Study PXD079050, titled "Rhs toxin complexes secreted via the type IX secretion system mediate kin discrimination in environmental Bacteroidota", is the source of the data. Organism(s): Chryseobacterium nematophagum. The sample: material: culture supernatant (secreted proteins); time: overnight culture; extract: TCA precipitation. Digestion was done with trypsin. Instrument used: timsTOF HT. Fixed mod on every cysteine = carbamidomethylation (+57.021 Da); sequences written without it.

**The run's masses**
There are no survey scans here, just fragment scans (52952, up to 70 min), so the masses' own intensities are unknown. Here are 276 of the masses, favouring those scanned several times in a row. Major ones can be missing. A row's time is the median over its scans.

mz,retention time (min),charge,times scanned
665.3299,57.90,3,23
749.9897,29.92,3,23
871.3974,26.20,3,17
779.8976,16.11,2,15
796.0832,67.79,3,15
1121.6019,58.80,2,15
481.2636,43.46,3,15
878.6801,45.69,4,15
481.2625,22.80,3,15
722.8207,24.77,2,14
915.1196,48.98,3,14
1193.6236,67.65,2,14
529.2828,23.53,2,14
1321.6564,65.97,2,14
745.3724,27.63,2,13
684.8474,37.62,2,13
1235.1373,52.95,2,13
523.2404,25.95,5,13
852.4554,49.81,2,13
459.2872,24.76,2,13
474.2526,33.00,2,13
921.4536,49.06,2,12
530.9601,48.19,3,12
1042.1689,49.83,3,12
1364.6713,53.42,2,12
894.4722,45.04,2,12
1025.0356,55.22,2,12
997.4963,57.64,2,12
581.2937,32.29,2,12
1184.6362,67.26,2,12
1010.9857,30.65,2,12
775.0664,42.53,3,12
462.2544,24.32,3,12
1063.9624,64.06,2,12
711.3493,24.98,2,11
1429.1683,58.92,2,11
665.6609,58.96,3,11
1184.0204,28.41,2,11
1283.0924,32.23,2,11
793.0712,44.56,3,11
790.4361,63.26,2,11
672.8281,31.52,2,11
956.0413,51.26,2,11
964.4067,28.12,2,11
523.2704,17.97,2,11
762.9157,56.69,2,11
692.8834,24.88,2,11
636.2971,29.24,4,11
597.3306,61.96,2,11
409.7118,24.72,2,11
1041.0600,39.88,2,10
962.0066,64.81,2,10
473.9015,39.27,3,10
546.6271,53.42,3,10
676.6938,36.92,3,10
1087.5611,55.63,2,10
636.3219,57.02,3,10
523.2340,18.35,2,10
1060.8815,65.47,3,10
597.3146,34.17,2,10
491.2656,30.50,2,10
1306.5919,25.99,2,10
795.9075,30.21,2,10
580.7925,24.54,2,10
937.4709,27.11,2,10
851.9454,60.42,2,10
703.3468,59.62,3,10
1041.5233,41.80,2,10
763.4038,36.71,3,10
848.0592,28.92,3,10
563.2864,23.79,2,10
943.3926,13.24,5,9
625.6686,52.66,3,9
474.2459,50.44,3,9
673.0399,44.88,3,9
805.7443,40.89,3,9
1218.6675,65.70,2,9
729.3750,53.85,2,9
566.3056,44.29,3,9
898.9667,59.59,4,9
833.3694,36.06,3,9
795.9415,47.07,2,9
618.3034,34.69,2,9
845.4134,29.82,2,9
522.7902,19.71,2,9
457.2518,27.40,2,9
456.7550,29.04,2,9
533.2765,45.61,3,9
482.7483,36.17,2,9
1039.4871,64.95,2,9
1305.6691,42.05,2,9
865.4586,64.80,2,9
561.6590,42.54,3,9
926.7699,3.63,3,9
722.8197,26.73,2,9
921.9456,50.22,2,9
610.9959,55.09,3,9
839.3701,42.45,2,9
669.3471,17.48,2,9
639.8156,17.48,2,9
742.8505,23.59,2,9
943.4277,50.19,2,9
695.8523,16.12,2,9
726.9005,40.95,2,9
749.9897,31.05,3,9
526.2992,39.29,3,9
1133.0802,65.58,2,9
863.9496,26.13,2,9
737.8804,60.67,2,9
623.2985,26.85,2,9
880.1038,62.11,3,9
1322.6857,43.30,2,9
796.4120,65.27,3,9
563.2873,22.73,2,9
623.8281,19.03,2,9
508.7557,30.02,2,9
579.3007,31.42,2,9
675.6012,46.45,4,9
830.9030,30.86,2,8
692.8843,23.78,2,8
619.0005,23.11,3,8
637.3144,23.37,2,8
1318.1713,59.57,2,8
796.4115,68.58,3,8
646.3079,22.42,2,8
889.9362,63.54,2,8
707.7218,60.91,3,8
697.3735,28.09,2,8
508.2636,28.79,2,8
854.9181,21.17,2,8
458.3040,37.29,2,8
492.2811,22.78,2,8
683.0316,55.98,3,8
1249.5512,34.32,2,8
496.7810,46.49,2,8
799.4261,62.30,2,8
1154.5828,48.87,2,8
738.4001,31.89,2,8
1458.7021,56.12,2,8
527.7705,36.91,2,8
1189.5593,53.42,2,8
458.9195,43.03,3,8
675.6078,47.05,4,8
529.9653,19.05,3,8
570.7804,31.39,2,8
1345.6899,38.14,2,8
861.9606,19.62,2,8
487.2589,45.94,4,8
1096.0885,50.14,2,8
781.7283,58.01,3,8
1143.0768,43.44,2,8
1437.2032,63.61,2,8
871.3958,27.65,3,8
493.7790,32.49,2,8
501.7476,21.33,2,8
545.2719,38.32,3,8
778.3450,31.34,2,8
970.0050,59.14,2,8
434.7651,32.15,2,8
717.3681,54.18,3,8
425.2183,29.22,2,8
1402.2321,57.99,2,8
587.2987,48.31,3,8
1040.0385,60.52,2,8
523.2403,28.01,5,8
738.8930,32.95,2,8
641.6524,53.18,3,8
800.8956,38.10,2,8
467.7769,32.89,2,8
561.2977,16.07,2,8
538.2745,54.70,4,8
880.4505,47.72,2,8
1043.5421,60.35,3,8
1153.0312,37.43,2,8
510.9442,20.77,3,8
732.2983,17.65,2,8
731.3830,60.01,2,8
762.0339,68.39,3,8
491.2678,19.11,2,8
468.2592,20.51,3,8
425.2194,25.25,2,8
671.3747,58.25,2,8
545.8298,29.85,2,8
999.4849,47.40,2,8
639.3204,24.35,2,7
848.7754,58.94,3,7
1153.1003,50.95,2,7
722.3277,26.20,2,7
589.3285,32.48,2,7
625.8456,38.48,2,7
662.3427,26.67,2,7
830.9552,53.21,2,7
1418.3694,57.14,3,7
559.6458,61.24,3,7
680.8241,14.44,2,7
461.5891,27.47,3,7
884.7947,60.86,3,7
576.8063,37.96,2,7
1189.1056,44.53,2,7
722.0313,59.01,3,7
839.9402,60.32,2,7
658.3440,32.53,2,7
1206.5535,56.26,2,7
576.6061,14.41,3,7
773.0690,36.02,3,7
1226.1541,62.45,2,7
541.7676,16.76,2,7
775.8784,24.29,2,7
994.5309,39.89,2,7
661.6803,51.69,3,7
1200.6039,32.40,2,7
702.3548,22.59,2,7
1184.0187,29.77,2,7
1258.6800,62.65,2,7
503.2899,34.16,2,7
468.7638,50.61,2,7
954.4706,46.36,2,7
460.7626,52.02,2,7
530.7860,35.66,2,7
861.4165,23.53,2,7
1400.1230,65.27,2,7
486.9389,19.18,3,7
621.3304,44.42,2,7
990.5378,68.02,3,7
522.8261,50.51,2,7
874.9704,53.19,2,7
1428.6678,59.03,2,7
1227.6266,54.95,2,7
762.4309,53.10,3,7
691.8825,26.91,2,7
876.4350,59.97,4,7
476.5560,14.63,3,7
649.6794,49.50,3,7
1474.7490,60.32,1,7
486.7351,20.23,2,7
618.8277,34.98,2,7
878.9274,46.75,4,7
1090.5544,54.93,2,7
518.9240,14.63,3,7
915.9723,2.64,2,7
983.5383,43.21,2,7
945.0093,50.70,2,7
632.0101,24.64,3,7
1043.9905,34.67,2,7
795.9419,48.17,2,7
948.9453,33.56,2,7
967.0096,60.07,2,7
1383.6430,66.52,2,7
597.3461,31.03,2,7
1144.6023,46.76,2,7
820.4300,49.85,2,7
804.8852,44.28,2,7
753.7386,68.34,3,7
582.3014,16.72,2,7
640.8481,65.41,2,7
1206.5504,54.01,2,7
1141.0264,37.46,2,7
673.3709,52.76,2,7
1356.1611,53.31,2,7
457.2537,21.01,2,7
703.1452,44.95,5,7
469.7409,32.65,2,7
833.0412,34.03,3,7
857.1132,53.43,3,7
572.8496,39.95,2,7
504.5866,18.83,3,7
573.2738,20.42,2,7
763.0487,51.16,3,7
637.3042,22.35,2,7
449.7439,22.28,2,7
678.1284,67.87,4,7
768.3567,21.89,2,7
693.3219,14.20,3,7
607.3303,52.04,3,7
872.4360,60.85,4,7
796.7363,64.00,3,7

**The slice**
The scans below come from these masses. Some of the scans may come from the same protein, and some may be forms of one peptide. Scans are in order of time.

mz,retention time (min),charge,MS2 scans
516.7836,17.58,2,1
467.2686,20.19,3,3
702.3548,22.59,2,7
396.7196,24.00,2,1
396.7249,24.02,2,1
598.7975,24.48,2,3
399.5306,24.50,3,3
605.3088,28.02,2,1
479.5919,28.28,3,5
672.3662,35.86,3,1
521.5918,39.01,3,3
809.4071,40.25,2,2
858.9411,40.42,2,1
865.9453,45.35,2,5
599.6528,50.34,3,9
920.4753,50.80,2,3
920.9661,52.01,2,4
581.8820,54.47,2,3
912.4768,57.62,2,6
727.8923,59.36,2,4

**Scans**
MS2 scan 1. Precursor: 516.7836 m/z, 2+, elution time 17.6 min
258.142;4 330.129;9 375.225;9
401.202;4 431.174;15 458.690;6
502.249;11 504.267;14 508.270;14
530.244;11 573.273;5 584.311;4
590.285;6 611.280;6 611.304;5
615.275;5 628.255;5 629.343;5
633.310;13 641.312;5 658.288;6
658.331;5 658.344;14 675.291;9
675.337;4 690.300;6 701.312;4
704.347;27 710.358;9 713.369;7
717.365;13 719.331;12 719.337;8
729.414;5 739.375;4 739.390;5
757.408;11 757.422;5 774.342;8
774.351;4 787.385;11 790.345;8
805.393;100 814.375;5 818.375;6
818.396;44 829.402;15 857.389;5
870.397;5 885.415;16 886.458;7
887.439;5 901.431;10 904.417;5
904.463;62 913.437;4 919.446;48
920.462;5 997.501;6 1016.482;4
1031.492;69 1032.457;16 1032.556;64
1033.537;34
Candidate peptides:
1. KVTAEEVEK (confidence 0.99)
Protein: OmpA family protein (D1632_04170, A0A3M7LHT4)
Peak annotations:
- y2-H2O, 258.142
- AEE internal, 330.129
- y3, 375.225
- VTAE internal, 401.202
- y4, 504.267
- parent-NH3++, 508.270
- y5, 633.310
- b6-NH3, 641.312
- b6, 658.344
- y6, 704.347
- a7, 729.414
- b7, 757.408
- y7-H2O, 787.385
- y7, 805.393
- b8, 886.458
- y8-NH3, 887.439
- y8, 904.463
- parent, 1032.556

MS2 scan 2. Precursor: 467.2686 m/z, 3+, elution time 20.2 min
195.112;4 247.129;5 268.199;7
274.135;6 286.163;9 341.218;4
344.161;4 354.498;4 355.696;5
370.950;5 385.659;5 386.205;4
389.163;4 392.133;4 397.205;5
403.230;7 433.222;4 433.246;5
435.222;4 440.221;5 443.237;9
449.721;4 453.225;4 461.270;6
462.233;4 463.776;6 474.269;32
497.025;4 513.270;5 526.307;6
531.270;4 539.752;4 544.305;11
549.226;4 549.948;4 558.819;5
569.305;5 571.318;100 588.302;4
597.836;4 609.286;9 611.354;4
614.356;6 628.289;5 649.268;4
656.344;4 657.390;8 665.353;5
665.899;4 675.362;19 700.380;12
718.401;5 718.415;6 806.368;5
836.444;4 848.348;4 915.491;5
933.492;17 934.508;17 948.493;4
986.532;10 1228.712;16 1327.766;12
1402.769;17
Candidate peptides:
1. ATIKAESKPALDR (confidence 0.99)
Protein: OmpA family protein (D1632_04170, A0A3M7LHT4)
Peak annotations:
- y5++, 286.163
- y3-NH3, 386.205
- y3, 403.230
- parent-H2O+++, 461.270
- b9++, 463.776
- y4, 474.269
- y5, 571.318
- b6, 614.356
- y8, 915.491
- y9, 986.532

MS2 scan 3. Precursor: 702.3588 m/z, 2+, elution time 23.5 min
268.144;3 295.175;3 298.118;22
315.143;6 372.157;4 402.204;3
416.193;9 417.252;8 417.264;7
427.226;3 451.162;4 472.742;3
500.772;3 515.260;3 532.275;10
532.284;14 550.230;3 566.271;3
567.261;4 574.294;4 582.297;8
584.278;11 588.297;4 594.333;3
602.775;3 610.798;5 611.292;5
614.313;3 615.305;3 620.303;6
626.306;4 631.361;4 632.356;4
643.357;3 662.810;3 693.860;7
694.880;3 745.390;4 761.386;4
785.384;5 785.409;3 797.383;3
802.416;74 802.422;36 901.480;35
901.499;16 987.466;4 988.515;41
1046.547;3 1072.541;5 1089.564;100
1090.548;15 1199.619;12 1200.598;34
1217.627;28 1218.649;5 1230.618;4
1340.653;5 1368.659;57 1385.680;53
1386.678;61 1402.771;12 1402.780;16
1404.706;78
Candidate peptides:
1. WQTSVGNVDNKR (confidence 0.99)
Protein: OmpA family protein (D1632_04170, A0A3M7LHT4)
Peak annotations:
- b2-NH3, 298.118
- b2, 315.143
- b3, 416.193
- y3, 417.252
- y4-NH3, 515.260
- y4, 532.284
- b5-H2O, 584.278
- b11++, 615.305
- y5, 631.361
- y6, 745.390
- y7-NH3, 785.384
- y7, 802.416
- y8, 901.480
- b9, 987.466
- y9, 988.515
- y10-NH3, 1072.541
- y10, 1089.564
- y11-H2O, 1199.619
- y11-NH3, 1200.598
- y11, 1217.627

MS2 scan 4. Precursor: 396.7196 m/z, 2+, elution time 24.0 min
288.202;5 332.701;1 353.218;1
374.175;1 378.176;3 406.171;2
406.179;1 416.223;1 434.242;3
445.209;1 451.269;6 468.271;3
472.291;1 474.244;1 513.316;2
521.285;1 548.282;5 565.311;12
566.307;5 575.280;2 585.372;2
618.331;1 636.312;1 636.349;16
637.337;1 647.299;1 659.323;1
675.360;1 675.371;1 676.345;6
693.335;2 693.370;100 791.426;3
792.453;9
Candidate peptides:
1. VGANYLR (confidence 0.90)
Protein: OmpA family protein (D1632_04170, A0A3M7LHT4)
Peak annotations:
- y2, 288.202
- GANY internal, 406.171
- y3-NH3, 434.242
- y3, 451.269
- y4-NH3, 548.282
- y4, 565.311
- b6, 618.331
- y5, 636.349
- y6-NH3, 676.345
- y6, 693.370

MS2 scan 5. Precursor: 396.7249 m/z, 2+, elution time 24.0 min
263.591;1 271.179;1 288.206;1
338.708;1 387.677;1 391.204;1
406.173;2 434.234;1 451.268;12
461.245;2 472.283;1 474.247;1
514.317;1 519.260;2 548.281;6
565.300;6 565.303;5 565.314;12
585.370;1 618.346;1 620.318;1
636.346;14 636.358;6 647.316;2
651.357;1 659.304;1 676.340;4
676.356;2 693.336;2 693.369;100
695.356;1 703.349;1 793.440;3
The same precursor as scan 4 and at about the same time. Recurring here: scan 4's y2, y3, y4, y5 and y6.
Candidate peptides:
1. VGANYLR (confidence 0.99)
Protein: OmpA family protein (D1632_04170, A0A3M7LHT4)
Peak annotations:
- y2-NH3, 271.179
- y2, 288.206
- GANY internal, 406.173
- y3-NH3, 434.234
- y3, 451.268
- y4-NH3, 548.281
- y4, 565.314
- y5, 636.346
- y6-NH3, 676.340
- y6, 693.369

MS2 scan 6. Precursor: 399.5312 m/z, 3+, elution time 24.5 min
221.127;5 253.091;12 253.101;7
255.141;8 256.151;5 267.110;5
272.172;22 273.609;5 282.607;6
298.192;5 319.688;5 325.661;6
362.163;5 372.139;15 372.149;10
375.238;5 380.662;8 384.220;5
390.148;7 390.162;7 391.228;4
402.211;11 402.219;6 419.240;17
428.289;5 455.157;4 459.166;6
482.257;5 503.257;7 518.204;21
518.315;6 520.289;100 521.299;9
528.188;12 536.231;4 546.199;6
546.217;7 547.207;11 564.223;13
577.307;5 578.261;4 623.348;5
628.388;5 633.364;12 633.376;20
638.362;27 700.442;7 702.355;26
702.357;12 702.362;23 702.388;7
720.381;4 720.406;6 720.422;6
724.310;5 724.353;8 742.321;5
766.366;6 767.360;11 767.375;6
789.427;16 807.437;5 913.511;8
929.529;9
Candidate peptides:
1. HDHSSLTFPR (confidence 0.99)
Protein: OmpA family protein (D1632_04170, A0A3M7LHT4)
Peak annotations:
- b2, 253.091
- y2-NH3, 255.141
- y2, 272.172
- b5-H2O++, 273.609
- b5++, 282.607
- a3, 362.163
- b3-H2O, 372.139
- b3, 390.148
- y3-NH3, 402.211
- y3, 419.240
- b4-H2O, 459.166
- y4-NH3, 503.257
- y4, 520.289
- b5-H2O, 546.199
- b5, 564.223
- y5, 633.376
- y6-H2O, 702.388
- y6, 720.406
- y7-H2O, 789.427
- y7, 807.437

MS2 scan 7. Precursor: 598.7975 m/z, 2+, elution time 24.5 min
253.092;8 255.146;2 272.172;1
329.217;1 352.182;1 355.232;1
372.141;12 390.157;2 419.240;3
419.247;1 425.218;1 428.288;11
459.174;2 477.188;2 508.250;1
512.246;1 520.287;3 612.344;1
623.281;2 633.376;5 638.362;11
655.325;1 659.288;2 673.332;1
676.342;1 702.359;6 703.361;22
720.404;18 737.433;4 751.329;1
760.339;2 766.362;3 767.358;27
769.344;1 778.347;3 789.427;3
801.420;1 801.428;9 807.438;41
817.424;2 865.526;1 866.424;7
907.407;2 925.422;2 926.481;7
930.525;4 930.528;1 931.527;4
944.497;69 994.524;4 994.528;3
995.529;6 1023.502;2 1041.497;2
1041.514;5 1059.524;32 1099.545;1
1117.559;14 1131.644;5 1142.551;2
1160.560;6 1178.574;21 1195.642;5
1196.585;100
The same neutral mass as scan 6, at another charge and at about the same time. The peaks in common include scan 6's b2, b3, y2, y3, y4, y5, y6 and y7.
Candidate peptides:
1. HDHSSLTFPR (confidence 0.99)
Protein: OmpA family protein (D1632_04170, A0A3M7LHT4)
Peak annotations:
- b2, 253.092
- y2-NH3, 255.146
- y2, 272.172
- b3-H2O, 372.141
- b3, 390.157
- y3, 419.240
- HSSL internal, 425.218
- b4-H2O, 459.174
- b4, 477.188
- y4, 520.287
- y5, 633.376
- b6-H2O, 659.288
- y6, 720.404
- b7-H2O, 760.339
- b7, 778.347
- y7-H2O, 789.427
- y7, 807.438
- b8-H2O, 907.407
- b8, 925.422
- y8-H2O, 926.481
- y8, 944.497
- y9-H2O, 1041.514
- y9, 1059.524
- parent, 1196.585

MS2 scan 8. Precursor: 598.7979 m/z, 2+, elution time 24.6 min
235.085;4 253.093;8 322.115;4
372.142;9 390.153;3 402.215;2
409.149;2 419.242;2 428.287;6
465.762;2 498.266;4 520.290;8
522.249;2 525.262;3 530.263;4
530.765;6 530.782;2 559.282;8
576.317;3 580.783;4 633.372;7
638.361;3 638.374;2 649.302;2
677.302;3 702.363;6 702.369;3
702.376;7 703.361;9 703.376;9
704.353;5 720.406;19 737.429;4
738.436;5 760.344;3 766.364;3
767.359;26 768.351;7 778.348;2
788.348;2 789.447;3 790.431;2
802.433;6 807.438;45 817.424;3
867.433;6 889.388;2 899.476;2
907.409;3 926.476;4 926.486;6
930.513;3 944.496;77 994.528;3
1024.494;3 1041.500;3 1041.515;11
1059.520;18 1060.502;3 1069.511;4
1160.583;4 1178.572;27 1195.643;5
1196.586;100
Same precursor as scan 7 and at about the same time. Shared peaks include that scan's b7, y3, y4, y5, y6, y7, y8 and y9.
Candidate peptides:
1. HDHSSLTFPR (confidence 0.99)
Protein: OmpA family protein (D1632_04170, A0A3M7LHT4)
Peak annotations:
- b2-H2O, 235.085
- b2, 253.093
- b3-H2O, 372.142
- b3, 390.153
- y3-NH3, 402.215
- y3, 419.242
- y4, 520.290
- y9++, 530.263
- y5, 633.372
- a6, 649.302
- b6, 677.302
- y6-NH3, 703.376
- y6, 720.406
- b7-H2O, 760.344
- b7, 778.348
- y7, 807.438
- b8-H2O, 907.409
- y8-H2O, 926.486
- y8, 944.496
- y9-H2O, 1041.515
- y9, 1059.520
- parent, 1196.586

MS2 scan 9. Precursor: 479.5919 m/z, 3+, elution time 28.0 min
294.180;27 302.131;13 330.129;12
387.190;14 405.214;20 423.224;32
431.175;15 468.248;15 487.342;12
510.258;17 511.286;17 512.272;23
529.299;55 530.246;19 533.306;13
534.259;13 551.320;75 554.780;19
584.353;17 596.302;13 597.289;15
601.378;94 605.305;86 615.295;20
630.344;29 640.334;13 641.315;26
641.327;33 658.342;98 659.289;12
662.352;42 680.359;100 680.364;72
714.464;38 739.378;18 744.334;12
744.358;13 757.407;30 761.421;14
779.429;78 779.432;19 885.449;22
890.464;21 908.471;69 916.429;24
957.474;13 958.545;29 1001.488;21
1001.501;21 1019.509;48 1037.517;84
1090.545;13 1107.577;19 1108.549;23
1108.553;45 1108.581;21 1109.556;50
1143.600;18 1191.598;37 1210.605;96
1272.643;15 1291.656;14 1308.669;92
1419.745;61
Relative to scan 1, the neutral mass is about 404.20 Da heavier. Shared peaks include scan 1's b6 and b7. Moved by the same mass: that scan's y3 to 779.429 (y6 here), y4 to 908.471 (y7 here), y5 to 1037.517 (y8 here), y6 to 1108.553 (y9 here), y8 to 1308.669 (y11 here).
Candidate peptides:
1. KVTAEEVEKEFK (confidence 0.99)
Protein: OmpA family protein (D1632_04170, A0A3M7LHT4)
Peak annotations:
- y2, 294.180
- AEE internal, 330.129
- EKE internal, 387.190
- y3-H2O, 405.214
- y3, 423.224
- TAEE internal, 431.175
- y8-H2O++, 510.258
- b5-H2O, 511.286
- b5-NH3, 512.272
- b5, 529.299
- y4-H2O, 533.306
- EKEF internal, 534.259
- y4, 551.320
- y9++, 554.780
- y10-H2O++, 596.302
- y10++, 605.305
- a6, 630.344
- b6-H2O, 640.334
- b6-NH3, 641.315
- b6, 658.342
- y5-H2O, 662.352
- y5, 680.359
- b7, 757.407
- y6-H2O, 761.421
- y6, 779.429
- y7-H2O, 890.464
- y7, 908.471
- y8-H2O, 1019.509
- y8, 1037.517
- y9-H2O, 1090.545
- y9, 1108.553
- y9 13C, 1109.556
- b10, 1143.600
- y10-H2O, 1191.598
- b11-H2O, 1272.643
- y11, 1308.669

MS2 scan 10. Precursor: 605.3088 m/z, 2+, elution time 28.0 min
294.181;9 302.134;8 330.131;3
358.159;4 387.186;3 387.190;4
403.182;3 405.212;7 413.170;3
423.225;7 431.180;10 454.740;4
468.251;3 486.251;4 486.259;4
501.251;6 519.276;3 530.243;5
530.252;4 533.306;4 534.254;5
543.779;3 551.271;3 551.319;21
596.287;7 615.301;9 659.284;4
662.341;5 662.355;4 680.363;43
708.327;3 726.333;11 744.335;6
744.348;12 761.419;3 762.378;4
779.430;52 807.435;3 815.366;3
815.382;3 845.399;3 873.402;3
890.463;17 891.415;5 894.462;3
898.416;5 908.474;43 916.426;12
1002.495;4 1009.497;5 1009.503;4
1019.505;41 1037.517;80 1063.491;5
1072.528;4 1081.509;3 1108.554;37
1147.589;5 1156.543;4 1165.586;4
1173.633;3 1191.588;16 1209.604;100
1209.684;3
Compared with scan 9, this peptide measures about 227.15 Da lighter. The peaks in common include that scan's y2, y3, y4, y5, y6, y7, y8 and y9. Shifted by that mass: that scan's b6 to 431.180 (b4 here), b7 to 530.243 (b5 here).
Candidate peptides:
1. TAEEVEKEFK (confidence 0.99)
Protein: OmpA family protein (D1632_04170, A0A3M7LHT4)
Peak annotations:
- y2, 294.181
- b3, 302.134
- AEE internal, 330.131
- EEV internal, 358.159
- EKE internal, 387.186
- a4, 403.182
- y3-H2O, 405.212
- b4-H2O, 413.170
- y3, 423.225
- b4, 431.180
- y7++, 454.740
- EVEK internal, 486.259
- b5, 530.243
- y4-H2O, 533.306
- EKEF internal, 534.254
- y4, 551.319
- b6, 659.284
- y5-H2O, 662.355
- y5, 680.363
- y6-H2O, 761.419
- y6, 779.430
- y7-H2O, 890.463
- b8-H2O, 898.416
- y7, 908.474
- b8, 916.426
- y8-H2O, 1019.505
- y8, 1037.517
- b9, 1063.491
- y9, 1108.554
- parent, 1209.604

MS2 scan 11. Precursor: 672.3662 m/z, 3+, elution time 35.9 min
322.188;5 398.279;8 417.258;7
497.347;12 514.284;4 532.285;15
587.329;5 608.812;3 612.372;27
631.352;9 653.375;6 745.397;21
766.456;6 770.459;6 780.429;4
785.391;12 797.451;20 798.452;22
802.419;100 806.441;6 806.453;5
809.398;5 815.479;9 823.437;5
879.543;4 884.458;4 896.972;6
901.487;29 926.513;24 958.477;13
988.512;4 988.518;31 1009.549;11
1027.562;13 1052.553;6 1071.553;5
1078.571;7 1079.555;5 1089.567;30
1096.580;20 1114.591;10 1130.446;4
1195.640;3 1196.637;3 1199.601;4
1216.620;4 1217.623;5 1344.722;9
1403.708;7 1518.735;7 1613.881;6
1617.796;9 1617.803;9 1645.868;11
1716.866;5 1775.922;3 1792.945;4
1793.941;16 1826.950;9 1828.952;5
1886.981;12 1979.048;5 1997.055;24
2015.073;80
Relative to scan 3, this peptide measures about 611.37 Da heavier. The peaks in common include that scan's y4, y5, y6, y7, y8, y9, y10 and y11. Shifted by that mass: scan 3's b2 to 926.513 (b8 here), b3 to 1027.562 (b9 here).
Candidate peptides:
1. KGLVVDWQTSVGNVDNKR (confidence 0.99)
Protein: OmpA family protein (D1632_04170, A0A3M7LHT4)
Peak annotations:
- b4, 398.279
- y3, 417.258
- b5, 497.347
- b9++, 514.284
- y4, 532.285
- b6, 612.372
- y5, 631.352
- y6, 745.397
- a7, 770.459
- y7-NH3, 785.391
- b7, 798.452
- y7, 802.419
- y14++, 809.398
- y8-NH3, 884.458
- y8, 901.487
- b8, 926.513
- y9, 988.518
- b9-H2O, 1009.549
- b9, 1027.562
- y10-H2O, 1071.553
- y10, 1089.567
- b10-H2O, 1096.580
- b10, 1114.591
- b11-H2O, 1195.640
- b11-NH3, 1196.637
- y11, 1217.623
- y12, 1403.708
- y13, 1518.735
- y14, 1617.796
- y15, 1716.866
- y17, 1886.981
- parent, 2015.073

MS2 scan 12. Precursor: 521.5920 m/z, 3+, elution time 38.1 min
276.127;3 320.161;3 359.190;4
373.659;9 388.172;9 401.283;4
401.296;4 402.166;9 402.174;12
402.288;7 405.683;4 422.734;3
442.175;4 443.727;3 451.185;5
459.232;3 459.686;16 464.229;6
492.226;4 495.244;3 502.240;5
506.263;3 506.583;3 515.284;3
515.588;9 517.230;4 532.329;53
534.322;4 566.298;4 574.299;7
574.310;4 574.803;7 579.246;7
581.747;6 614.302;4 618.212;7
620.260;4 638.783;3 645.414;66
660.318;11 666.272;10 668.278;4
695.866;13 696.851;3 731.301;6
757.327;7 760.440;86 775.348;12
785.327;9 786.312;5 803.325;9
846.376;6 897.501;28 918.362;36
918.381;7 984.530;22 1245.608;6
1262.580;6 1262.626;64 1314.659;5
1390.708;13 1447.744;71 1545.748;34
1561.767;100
Candidate peptides:
1. NWNHNHDILFPR (confidence 0.70)
2. NWNHNDHILFPR (confidence 0.05)
Peak annotations for the first candidate:
- b6++, 402.166
- b7++, 459.686
- y8++, 506.263
- parent-H2O+++, 515.588
- y4, 532.329
- y9-NH3++, 566.298
- y9++, 574.803
- y5, 645.414
- b5, 666.272
- y6, 760.440
- b6-H2O, 785.327
- b6-NH3, 786.312
- b6, 803.325
- y7, 897.501
- b7, 918.362
- y10-NH3, 1245.608
- y10, 1262.626

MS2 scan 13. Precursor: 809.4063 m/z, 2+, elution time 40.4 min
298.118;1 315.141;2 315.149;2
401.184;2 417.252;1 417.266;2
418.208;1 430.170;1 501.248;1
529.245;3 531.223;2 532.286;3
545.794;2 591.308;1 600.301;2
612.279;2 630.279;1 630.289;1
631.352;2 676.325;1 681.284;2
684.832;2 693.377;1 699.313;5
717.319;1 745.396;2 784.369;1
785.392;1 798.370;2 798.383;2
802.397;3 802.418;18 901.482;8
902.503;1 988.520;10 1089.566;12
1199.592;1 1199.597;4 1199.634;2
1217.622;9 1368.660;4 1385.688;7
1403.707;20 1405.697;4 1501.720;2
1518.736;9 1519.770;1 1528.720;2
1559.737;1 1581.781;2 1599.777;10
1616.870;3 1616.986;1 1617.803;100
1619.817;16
Compared with scan 3, the neutral mass is about 214.10 Da heavier. The peaks in common include that scan's y4, y5, y6, y7, y8, y9, y10 and y11. Moved by the same mass: that scan's b2 to 529.245 (b4 here), b3 to 630.289 (b5 here).
Candidate peptides:
1. VDWQTSVGNVDNKR (confidence 0.99)
Protein: OmpA family protein (D1632_04170, A0A3M7LHT4)
Peak annotations:
- b3, 401.184
- y3, 417.252
- DWQ internal, 430.170
- a4, 501.248
- b4, 529.245
- DWQT internal, 531.223
- y4, 532.286
- y11-H2O++, 600.301
- b5-H2O, 612.279
- b5, 630.289
- y5, 631.352
- b6-H2O, 699.313
- b6, 717.319
- y6, 745.396
- y7-NH3, 785.392
- b7-H2O, 798.383
- y7, 802.418
- y8, 901.482
- y9, 988.520
- y10, 1089.566
- y11-H2O, 1199.597
- y11, 1217.622
- y12-H2O, 1385.688
- y12, 1403.707
- y13-NH3, 1501.720
- y13, 1518.736
- parent, 1617.803

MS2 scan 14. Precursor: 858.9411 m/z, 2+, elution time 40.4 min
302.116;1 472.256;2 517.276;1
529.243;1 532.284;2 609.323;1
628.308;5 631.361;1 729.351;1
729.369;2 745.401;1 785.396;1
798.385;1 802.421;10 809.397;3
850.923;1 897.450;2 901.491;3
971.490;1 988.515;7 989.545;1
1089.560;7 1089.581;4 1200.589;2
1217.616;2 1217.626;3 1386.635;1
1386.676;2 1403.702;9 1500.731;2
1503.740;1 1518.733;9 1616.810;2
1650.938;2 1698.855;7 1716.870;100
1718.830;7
Compared with scan 13, this peptide measures about 99.07 Da heavier. Recurring here: that scan's y6, y7, y8, y9, y10, y11, y12 and y13. Moved by the same mass: that scan's b4 to 628.308 (b5 here), b5 to 729.351 (b6 here).
Candidate peptides:
1. VVDWQTSVGNVDNKR (confidence 0.99)
Protein: OmpA family protein (D1632_04170, A0A3M7LHT4)
Peak annotations:
- VDWQ internal, 529.243
- y4, 532.284
- y11++, 609.323
- b5, 628.308
- y5, 631.361
- b6, 729.351
- y6, 745.401
- y7-NH3, 785.396
- b7-H2O, 798.385
- y7, 802.421
- y14++, 809.397
- b8-H2O, 897.450
- y8, 901.491
- y9-NH3, 971.490
- y9, 988.515
- y10, 1089.560
- y11-NH3, 1200.589
- y11, 1217.626
- y12-NH3, 1386.676
- y12, 1403.702
- y13-H2O, 1500.731
- y13, 1518.733
- parent, 1716.870

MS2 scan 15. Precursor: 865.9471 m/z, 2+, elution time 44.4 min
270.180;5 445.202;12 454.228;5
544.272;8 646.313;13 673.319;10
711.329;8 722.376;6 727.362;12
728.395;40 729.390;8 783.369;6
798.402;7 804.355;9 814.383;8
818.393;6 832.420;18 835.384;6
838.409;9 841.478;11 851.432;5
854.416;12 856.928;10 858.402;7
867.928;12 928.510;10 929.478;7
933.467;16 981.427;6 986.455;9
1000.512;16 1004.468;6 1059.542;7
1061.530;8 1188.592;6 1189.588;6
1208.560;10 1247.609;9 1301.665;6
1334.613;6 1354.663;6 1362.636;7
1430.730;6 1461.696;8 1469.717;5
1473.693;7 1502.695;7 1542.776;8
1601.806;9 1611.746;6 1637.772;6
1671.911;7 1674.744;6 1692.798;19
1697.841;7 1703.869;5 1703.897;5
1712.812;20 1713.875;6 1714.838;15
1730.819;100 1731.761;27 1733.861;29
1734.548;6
Candidate peptides:
1. GLVVDWQTSVGNVDNK (confidence 0.90)
Protein: OmpA family protein (D1632_04170, A0A3M7LHT4)
Peak annotations:
- b3, 270.180
- y6, 646.313
- y7-H2O, 727.362
- b7, 798.402
- y8, 832.420
- parent-H2O++, 856.928
- y9, 933.467
- y10, 1061.530
- y11, 1247.609
- y12, 1362.636
- y13, 1461.696
- y14-H2O, 1542.776

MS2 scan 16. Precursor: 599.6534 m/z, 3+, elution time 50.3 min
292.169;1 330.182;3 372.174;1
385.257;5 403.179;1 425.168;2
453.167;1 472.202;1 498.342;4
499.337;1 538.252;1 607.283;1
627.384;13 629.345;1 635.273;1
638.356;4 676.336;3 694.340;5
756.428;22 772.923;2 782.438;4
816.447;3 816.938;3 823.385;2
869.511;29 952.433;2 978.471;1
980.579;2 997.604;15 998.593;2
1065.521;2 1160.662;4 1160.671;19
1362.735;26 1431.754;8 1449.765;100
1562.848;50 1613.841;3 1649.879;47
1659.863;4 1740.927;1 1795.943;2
Candidate peptides: unassigned

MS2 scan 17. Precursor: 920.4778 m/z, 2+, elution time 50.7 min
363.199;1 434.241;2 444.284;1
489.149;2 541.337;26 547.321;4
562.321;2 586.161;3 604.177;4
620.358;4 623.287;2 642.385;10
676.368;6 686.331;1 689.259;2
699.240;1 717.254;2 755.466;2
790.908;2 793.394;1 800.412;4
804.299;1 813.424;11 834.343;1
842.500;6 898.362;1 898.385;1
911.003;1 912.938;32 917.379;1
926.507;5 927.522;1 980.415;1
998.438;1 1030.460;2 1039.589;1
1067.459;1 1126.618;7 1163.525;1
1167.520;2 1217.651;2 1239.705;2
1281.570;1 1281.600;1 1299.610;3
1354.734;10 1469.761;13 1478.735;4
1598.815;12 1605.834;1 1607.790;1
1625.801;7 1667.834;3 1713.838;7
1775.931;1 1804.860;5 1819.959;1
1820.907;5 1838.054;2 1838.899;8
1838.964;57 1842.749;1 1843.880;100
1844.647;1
Candidate peptides:
1. TLFNM[Oxidation]NNFSITPPLSK (confidence 0.99)
Protein: OmpA family protein (D1632_04170, A0A3M7LHT4)
Peak annotations:
- y4, 444.284
- y5, 541.337
- b5, 623.287
- y6, 642.385
- y7, 755.466
- b7-NH3, 834.343
- y8, 842.500
- b8, 998.438
- b9-H2O, 1067.459
- y11, 1217.651
- b11-H2O, 1281.600
- b11, 1299.610
- y13, 1478.735
- y14-H2O, 1607.790
- y14, 1625.801

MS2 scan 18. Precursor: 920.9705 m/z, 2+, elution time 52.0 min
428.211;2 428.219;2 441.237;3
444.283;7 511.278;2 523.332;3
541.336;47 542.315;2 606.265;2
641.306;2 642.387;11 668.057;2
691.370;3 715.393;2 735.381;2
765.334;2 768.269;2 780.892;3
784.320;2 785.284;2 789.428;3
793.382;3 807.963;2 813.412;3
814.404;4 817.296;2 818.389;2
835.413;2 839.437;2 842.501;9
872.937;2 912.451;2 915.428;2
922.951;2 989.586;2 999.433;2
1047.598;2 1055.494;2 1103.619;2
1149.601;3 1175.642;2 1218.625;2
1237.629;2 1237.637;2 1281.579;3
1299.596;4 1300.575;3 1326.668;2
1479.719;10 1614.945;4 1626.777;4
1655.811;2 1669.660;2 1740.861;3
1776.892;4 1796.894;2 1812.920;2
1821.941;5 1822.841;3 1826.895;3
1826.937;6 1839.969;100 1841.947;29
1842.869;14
Compared with scan 17, the neutral mass is about 0.99 Da heavier. Shared peaks include scan 17's y4, y5, y6 and y8. Moved by the same mass: that scan's b8 to 999.433, b11 to 1300.575, y11 to 1218.625, y13 to 1479.719, y14 to 1626.777.
Candidate peptides:
1. TLFNM[Oxidation]N[Deamidated]NFSITPPLSK (confidence 0.75)
2. TLFN[Deamidated]M[Oxidation]NNFSITPPLSK (confidence 0.15)
Protein: OmpA family protein (D1632_04170, A0A3M7LHT4)
Peak annotations for the first candidate:
- y4, 444.283
- y5-H2O, 523.332
- y5, 541.336
- b5-NH3, 606.265
- y6, 642.387
- y8, 842.501
- parent-NH3++, 912.451
- y9, 989.586
- b8, 999.433
- y10, 1103.619
- y11, 1218.625
- b11, 1300.575
- y13, 1479.719
- y14, 1626.777

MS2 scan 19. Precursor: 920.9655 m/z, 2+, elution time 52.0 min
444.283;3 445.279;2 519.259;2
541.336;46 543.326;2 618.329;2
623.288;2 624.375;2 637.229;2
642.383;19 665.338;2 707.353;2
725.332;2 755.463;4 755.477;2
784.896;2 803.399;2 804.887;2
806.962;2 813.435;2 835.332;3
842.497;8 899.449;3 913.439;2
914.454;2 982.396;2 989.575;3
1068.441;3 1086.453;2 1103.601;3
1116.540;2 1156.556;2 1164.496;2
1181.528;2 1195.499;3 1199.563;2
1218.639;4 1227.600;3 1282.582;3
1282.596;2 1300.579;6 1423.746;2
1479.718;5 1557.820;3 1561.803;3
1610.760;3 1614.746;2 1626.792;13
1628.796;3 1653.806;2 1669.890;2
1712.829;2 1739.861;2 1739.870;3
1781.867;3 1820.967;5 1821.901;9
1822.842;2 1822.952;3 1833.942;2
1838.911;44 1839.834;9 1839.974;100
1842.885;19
Against scan 17, the neutral mass is about 0.98 Da heavier. The peaks in common include that scan's b5, y4, y5, y6, y7 and y8. Moved by the same mass: that scan's b11 to 1300.579, y11 to 1218.639, y13 to 1479.718, y14 to 1626.792.
Candidate peptides:
1. TLFNM[Oxidation]N[Deamidated]NFSITPPLSK (confidence 0.90)
2. TLFNM[Oxidation]NN[Deamidated]FSITPPLSK (confidence 0.10)
Protein: OmpA family protein (D1632_04170, A0A3M7LHT4)
Peak annotations for the first candidate:
- y4, 444.283
- y5, 541.336
- b5, 623.288
- y6-H2O, 624.375
- y6, 642.383
- y7, 755.463
- y14-H2O++, 804.887
- b7-NH3, 835.332
- y8, 842.497
- b8-NH3, 982.396
- y9, 989.575
- b9-H2O, 1068.441
- b9, 1086.453
- y10, 1103.601
- b10-H2O, 1181.528
- b10, 1199.563
- y11, 1218.639
- b11-H2O, 1282.582
- b11, 1300.579
- y13, 1479.718
- y14, 1626.792
- y15, 1739.870

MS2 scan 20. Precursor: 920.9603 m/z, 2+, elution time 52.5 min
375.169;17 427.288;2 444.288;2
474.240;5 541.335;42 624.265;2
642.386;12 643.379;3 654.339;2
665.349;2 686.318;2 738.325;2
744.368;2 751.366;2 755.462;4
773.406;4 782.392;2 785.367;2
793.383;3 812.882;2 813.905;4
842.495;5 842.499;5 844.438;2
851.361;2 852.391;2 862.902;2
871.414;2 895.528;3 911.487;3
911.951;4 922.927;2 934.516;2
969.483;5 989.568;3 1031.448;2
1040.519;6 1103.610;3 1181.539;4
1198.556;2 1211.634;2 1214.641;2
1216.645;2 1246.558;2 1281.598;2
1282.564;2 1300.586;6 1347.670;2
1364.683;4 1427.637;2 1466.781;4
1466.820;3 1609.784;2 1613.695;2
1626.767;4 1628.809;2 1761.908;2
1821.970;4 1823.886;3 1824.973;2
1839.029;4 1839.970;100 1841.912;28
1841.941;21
The same precursor as scan 19. A modification may sit on another residue here, which would move the fragments between the two sites. Shared peaks include that scan's y4, y5, y6, y7, y8, y9, y10 and y14.
Candidate peptides:
1. TLFN[Deamidated]M[Oxidation]NNFSITPPLSK (confidence 0.95)
Protein: OmpA family protein (D1632_04170, A0A3M7LHT4)
Peak annotations:
- y4, 444.288
- y5, 541.335
- b5, 624.265
- y6, 642.386
- b6, 738.325
- y7, 755.462
- y14++, 813.905
- y8, 842.499
- parent-H2O++, 911.951
- y9, 989.568
- y10, 1103.610
- b10-H2O, 1181.539
- b11-H2O, 1282.564
- b11, 1300.586
- y12-NH3, 1347.670
- y12, 1364.683
- y14-NH3, 1609.784
- y14, 1626.767

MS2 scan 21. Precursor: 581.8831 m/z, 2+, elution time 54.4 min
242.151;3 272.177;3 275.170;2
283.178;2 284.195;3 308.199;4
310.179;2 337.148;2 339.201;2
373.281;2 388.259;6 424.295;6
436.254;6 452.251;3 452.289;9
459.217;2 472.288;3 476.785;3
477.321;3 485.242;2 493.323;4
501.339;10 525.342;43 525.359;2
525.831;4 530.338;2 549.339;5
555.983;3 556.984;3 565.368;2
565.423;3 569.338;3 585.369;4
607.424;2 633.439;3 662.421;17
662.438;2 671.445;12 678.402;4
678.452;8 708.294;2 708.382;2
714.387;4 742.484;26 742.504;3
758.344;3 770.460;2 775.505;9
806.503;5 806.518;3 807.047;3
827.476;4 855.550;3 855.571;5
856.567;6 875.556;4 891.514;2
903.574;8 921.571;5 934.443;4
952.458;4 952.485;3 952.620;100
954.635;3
Candidate peptides:
1. LPPLAGIILQK (confidence 0.99)
Protein: 1,4-alpha-glucan branching enzyme GlgB (glgB, A0A3M7L6K5)
Peak annotations:
- LQ internal, 242.151
- y2, 275.170
- GII internal, 284.195
- b3, 308.199
- PLAG internal, 339.201
- y3, 388.259
- PPLAG internal, 436.254
- PLAGI internal, 452.289
- y4, 501.339
- y10++, 525.342
- b6, 549.339
- PLAGII internal, 565.368
- b7, 662.421
- y6, 671.445
- y7, 742.484
- b8, 775.505
- y8, 855.571
- y9, 952.620

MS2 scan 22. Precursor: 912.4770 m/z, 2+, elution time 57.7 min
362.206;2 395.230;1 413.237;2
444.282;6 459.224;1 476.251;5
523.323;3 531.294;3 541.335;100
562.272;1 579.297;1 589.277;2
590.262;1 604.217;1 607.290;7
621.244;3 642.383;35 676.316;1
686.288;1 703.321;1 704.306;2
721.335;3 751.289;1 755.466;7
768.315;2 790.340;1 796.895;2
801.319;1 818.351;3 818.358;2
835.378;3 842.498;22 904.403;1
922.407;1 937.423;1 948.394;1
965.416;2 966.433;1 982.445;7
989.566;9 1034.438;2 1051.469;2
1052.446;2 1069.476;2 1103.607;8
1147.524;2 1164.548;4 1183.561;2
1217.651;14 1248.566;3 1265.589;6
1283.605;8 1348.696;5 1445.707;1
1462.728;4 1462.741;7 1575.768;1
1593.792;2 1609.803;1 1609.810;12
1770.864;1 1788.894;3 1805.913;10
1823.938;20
Relative to scan 17, the neutral mass is about 16.00 Da lighter. Shared peaks include that scan's y4, y5, y6, y7, y8 and y11. Shifted by that mass: that scan's b5 to 607.290, b8 to 982.445, b11 to 1283.605, y13 to 1462.741, y14 to 1609.803.
Candidate peptides:
1. TLFNMNNFSITPPLSK (confidence 0.99)
Protein: OmpA family protein (D1632_04170, A0A3M7LHT4)
Peak annotations:
- b3, 362.206
- PPLS internal, 395.230
- y8-NH3++, 413.237
- y4, 444.282
- b4-NH3, 459.224
- b4, 476.251
- y5-H2O, 523.323
- y5, 541.335
- a5, 579.297
- b5-H2O, 589.277
- b5-NH3, 590.262
- b5, 607.290
- y6, 642.383
- b6-H2O, 703.321
- b6-NH3, 704.306
- b6, 721.335
- y7, 755.466
- y14-NH3++, 796.895
- b7-NH3, 818.351
- b7, 835.378
- y8, 842.498
- b8-NH3, 965.416
- b8, 982.445
- y9, 989.566
- b9-H2O, 1051.469
- b9-NH3, 1052.446
- b9, 1069.476
- y10, 1103.607
- b10-H2O, 1164.548
- y11, 1217.651
- b11-H2O, 1265.589
- b11, 1283.605
- y12, 1348.696
- y13-NH3, 1445.707
- y13, 1462.741
- y14, 1609.803
- parent, 1823.938

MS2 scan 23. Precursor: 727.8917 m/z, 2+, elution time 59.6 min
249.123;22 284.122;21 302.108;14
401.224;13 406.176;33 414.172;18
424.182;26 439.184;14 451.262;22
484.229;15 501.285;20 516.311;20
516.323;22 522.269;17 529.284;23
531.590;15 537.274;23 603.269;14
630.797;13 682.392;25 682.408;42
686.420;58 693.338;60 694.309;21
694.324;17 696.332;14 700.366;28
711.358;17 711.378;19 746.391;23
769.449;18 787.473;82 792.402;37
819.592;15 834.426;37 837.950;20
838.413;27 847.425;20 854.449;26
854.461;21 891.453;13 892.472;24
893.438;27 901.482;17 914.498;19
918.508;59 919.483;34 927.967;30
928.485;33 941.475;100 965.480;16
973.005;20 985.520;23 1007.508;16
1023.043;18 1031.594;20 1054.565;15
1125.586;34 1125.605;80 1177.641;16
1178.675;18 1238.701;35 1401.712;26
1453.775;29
Candidate peptides:
1. EFFLMTGLGLQAK (confidence 0.99)
Protein: OmpA family protein (D1632_04170, A0A3M7LHT4)
Peak annotations:
- a2, 249.123
- b3-H2O, 406.176
- b3, 424.182
- y5, 516.311
- b4, 537.274
- y7, 686.420
- y8-H2O, 769.449
- y8, 787.473
- y9-NH3, 901.482
- y9, 918.508
- y10, 1031.594
- y11, 1178.675

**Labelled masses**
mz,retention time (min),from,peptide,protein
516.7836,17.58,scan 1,KVTAEEVEK,OmpA family protein (A0A3M7LHT4)
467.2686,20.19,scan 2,ATIKAESKPALDR,OmpA family protein (A0A3M7LHT4)
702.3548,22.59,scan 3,WQTSVGNVDNKR,OmpA family protein (A0A3M7LHT4)
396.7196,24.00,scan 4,VGANYLR,OmpA family protein (A0A3M7LHT4)
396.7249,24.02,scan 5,VGANYLR,OmpA family protein (A0A3M7LHT4)
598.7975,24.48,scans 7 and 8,HDHSSLTFPR,OmpA family protein (A0A3M7LHT4)
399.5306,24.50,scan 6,HDHSSLTFPR,OmpA family protein (A0A3M7LHT4)
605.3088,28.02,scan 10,TAEEVEKEFK,OmpA family protein (A0A3M7LHT4)
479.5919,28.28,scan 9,KVTAEEVEKEFK,OmpA family protein (A0A3M7LHT4)
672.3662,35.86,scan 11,KGLVVDWQTSVGNVDNKR,OmpA family protein (A0A3M7LHT4)
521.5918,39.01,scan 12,NWNHNHDILFPR (uncertain),-
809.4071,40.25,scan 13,VDWQTSVGNVDNKR,OmpA family protein (A0A3M7LHT4)
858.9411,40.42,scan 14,VVDWQTSVGNVDNKR,OmpA family protein (A0A3M7LHT4)
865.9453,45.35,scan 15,GLVVDWQTSVGNVDNK,OmpA family protein (A0A3M7LHT4)
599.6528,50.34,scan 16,unassigned,-
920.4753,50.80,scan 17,TLFNM[Oxidation]NNFSITPPLSK,OmpA family protein (A0A3M7LHT4)
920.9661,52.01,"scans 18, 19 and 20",TLFN[Deamidated]M[Oxidation]NNFSITPPLSK,OmpA family protein (A0A3M7LHT4)
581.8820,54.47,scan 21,LPPLAGIILQK,glgB
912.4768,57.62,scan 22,TLFNMNNFSITPPLSK,OmpA family protein (A0A3M7LHT4)
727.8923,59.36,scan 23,EFFLMTGLGLQAK,OmpA family protein (A0A3M7LHT4)

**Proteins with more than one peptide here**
- Scans 1, 2, 3, 4, 5, 6, 7, 8, 9, 10, 11, 13, 14, 15, 17, 18, 19, 20, 22 and 23: 13 peptides of OmpA family protein (D1632_04170, A0A3M7LHT4). These scans cover residues 58-73, 82-99, 105-117, 135-151, 341-352 and 361-373 of its 497 residues.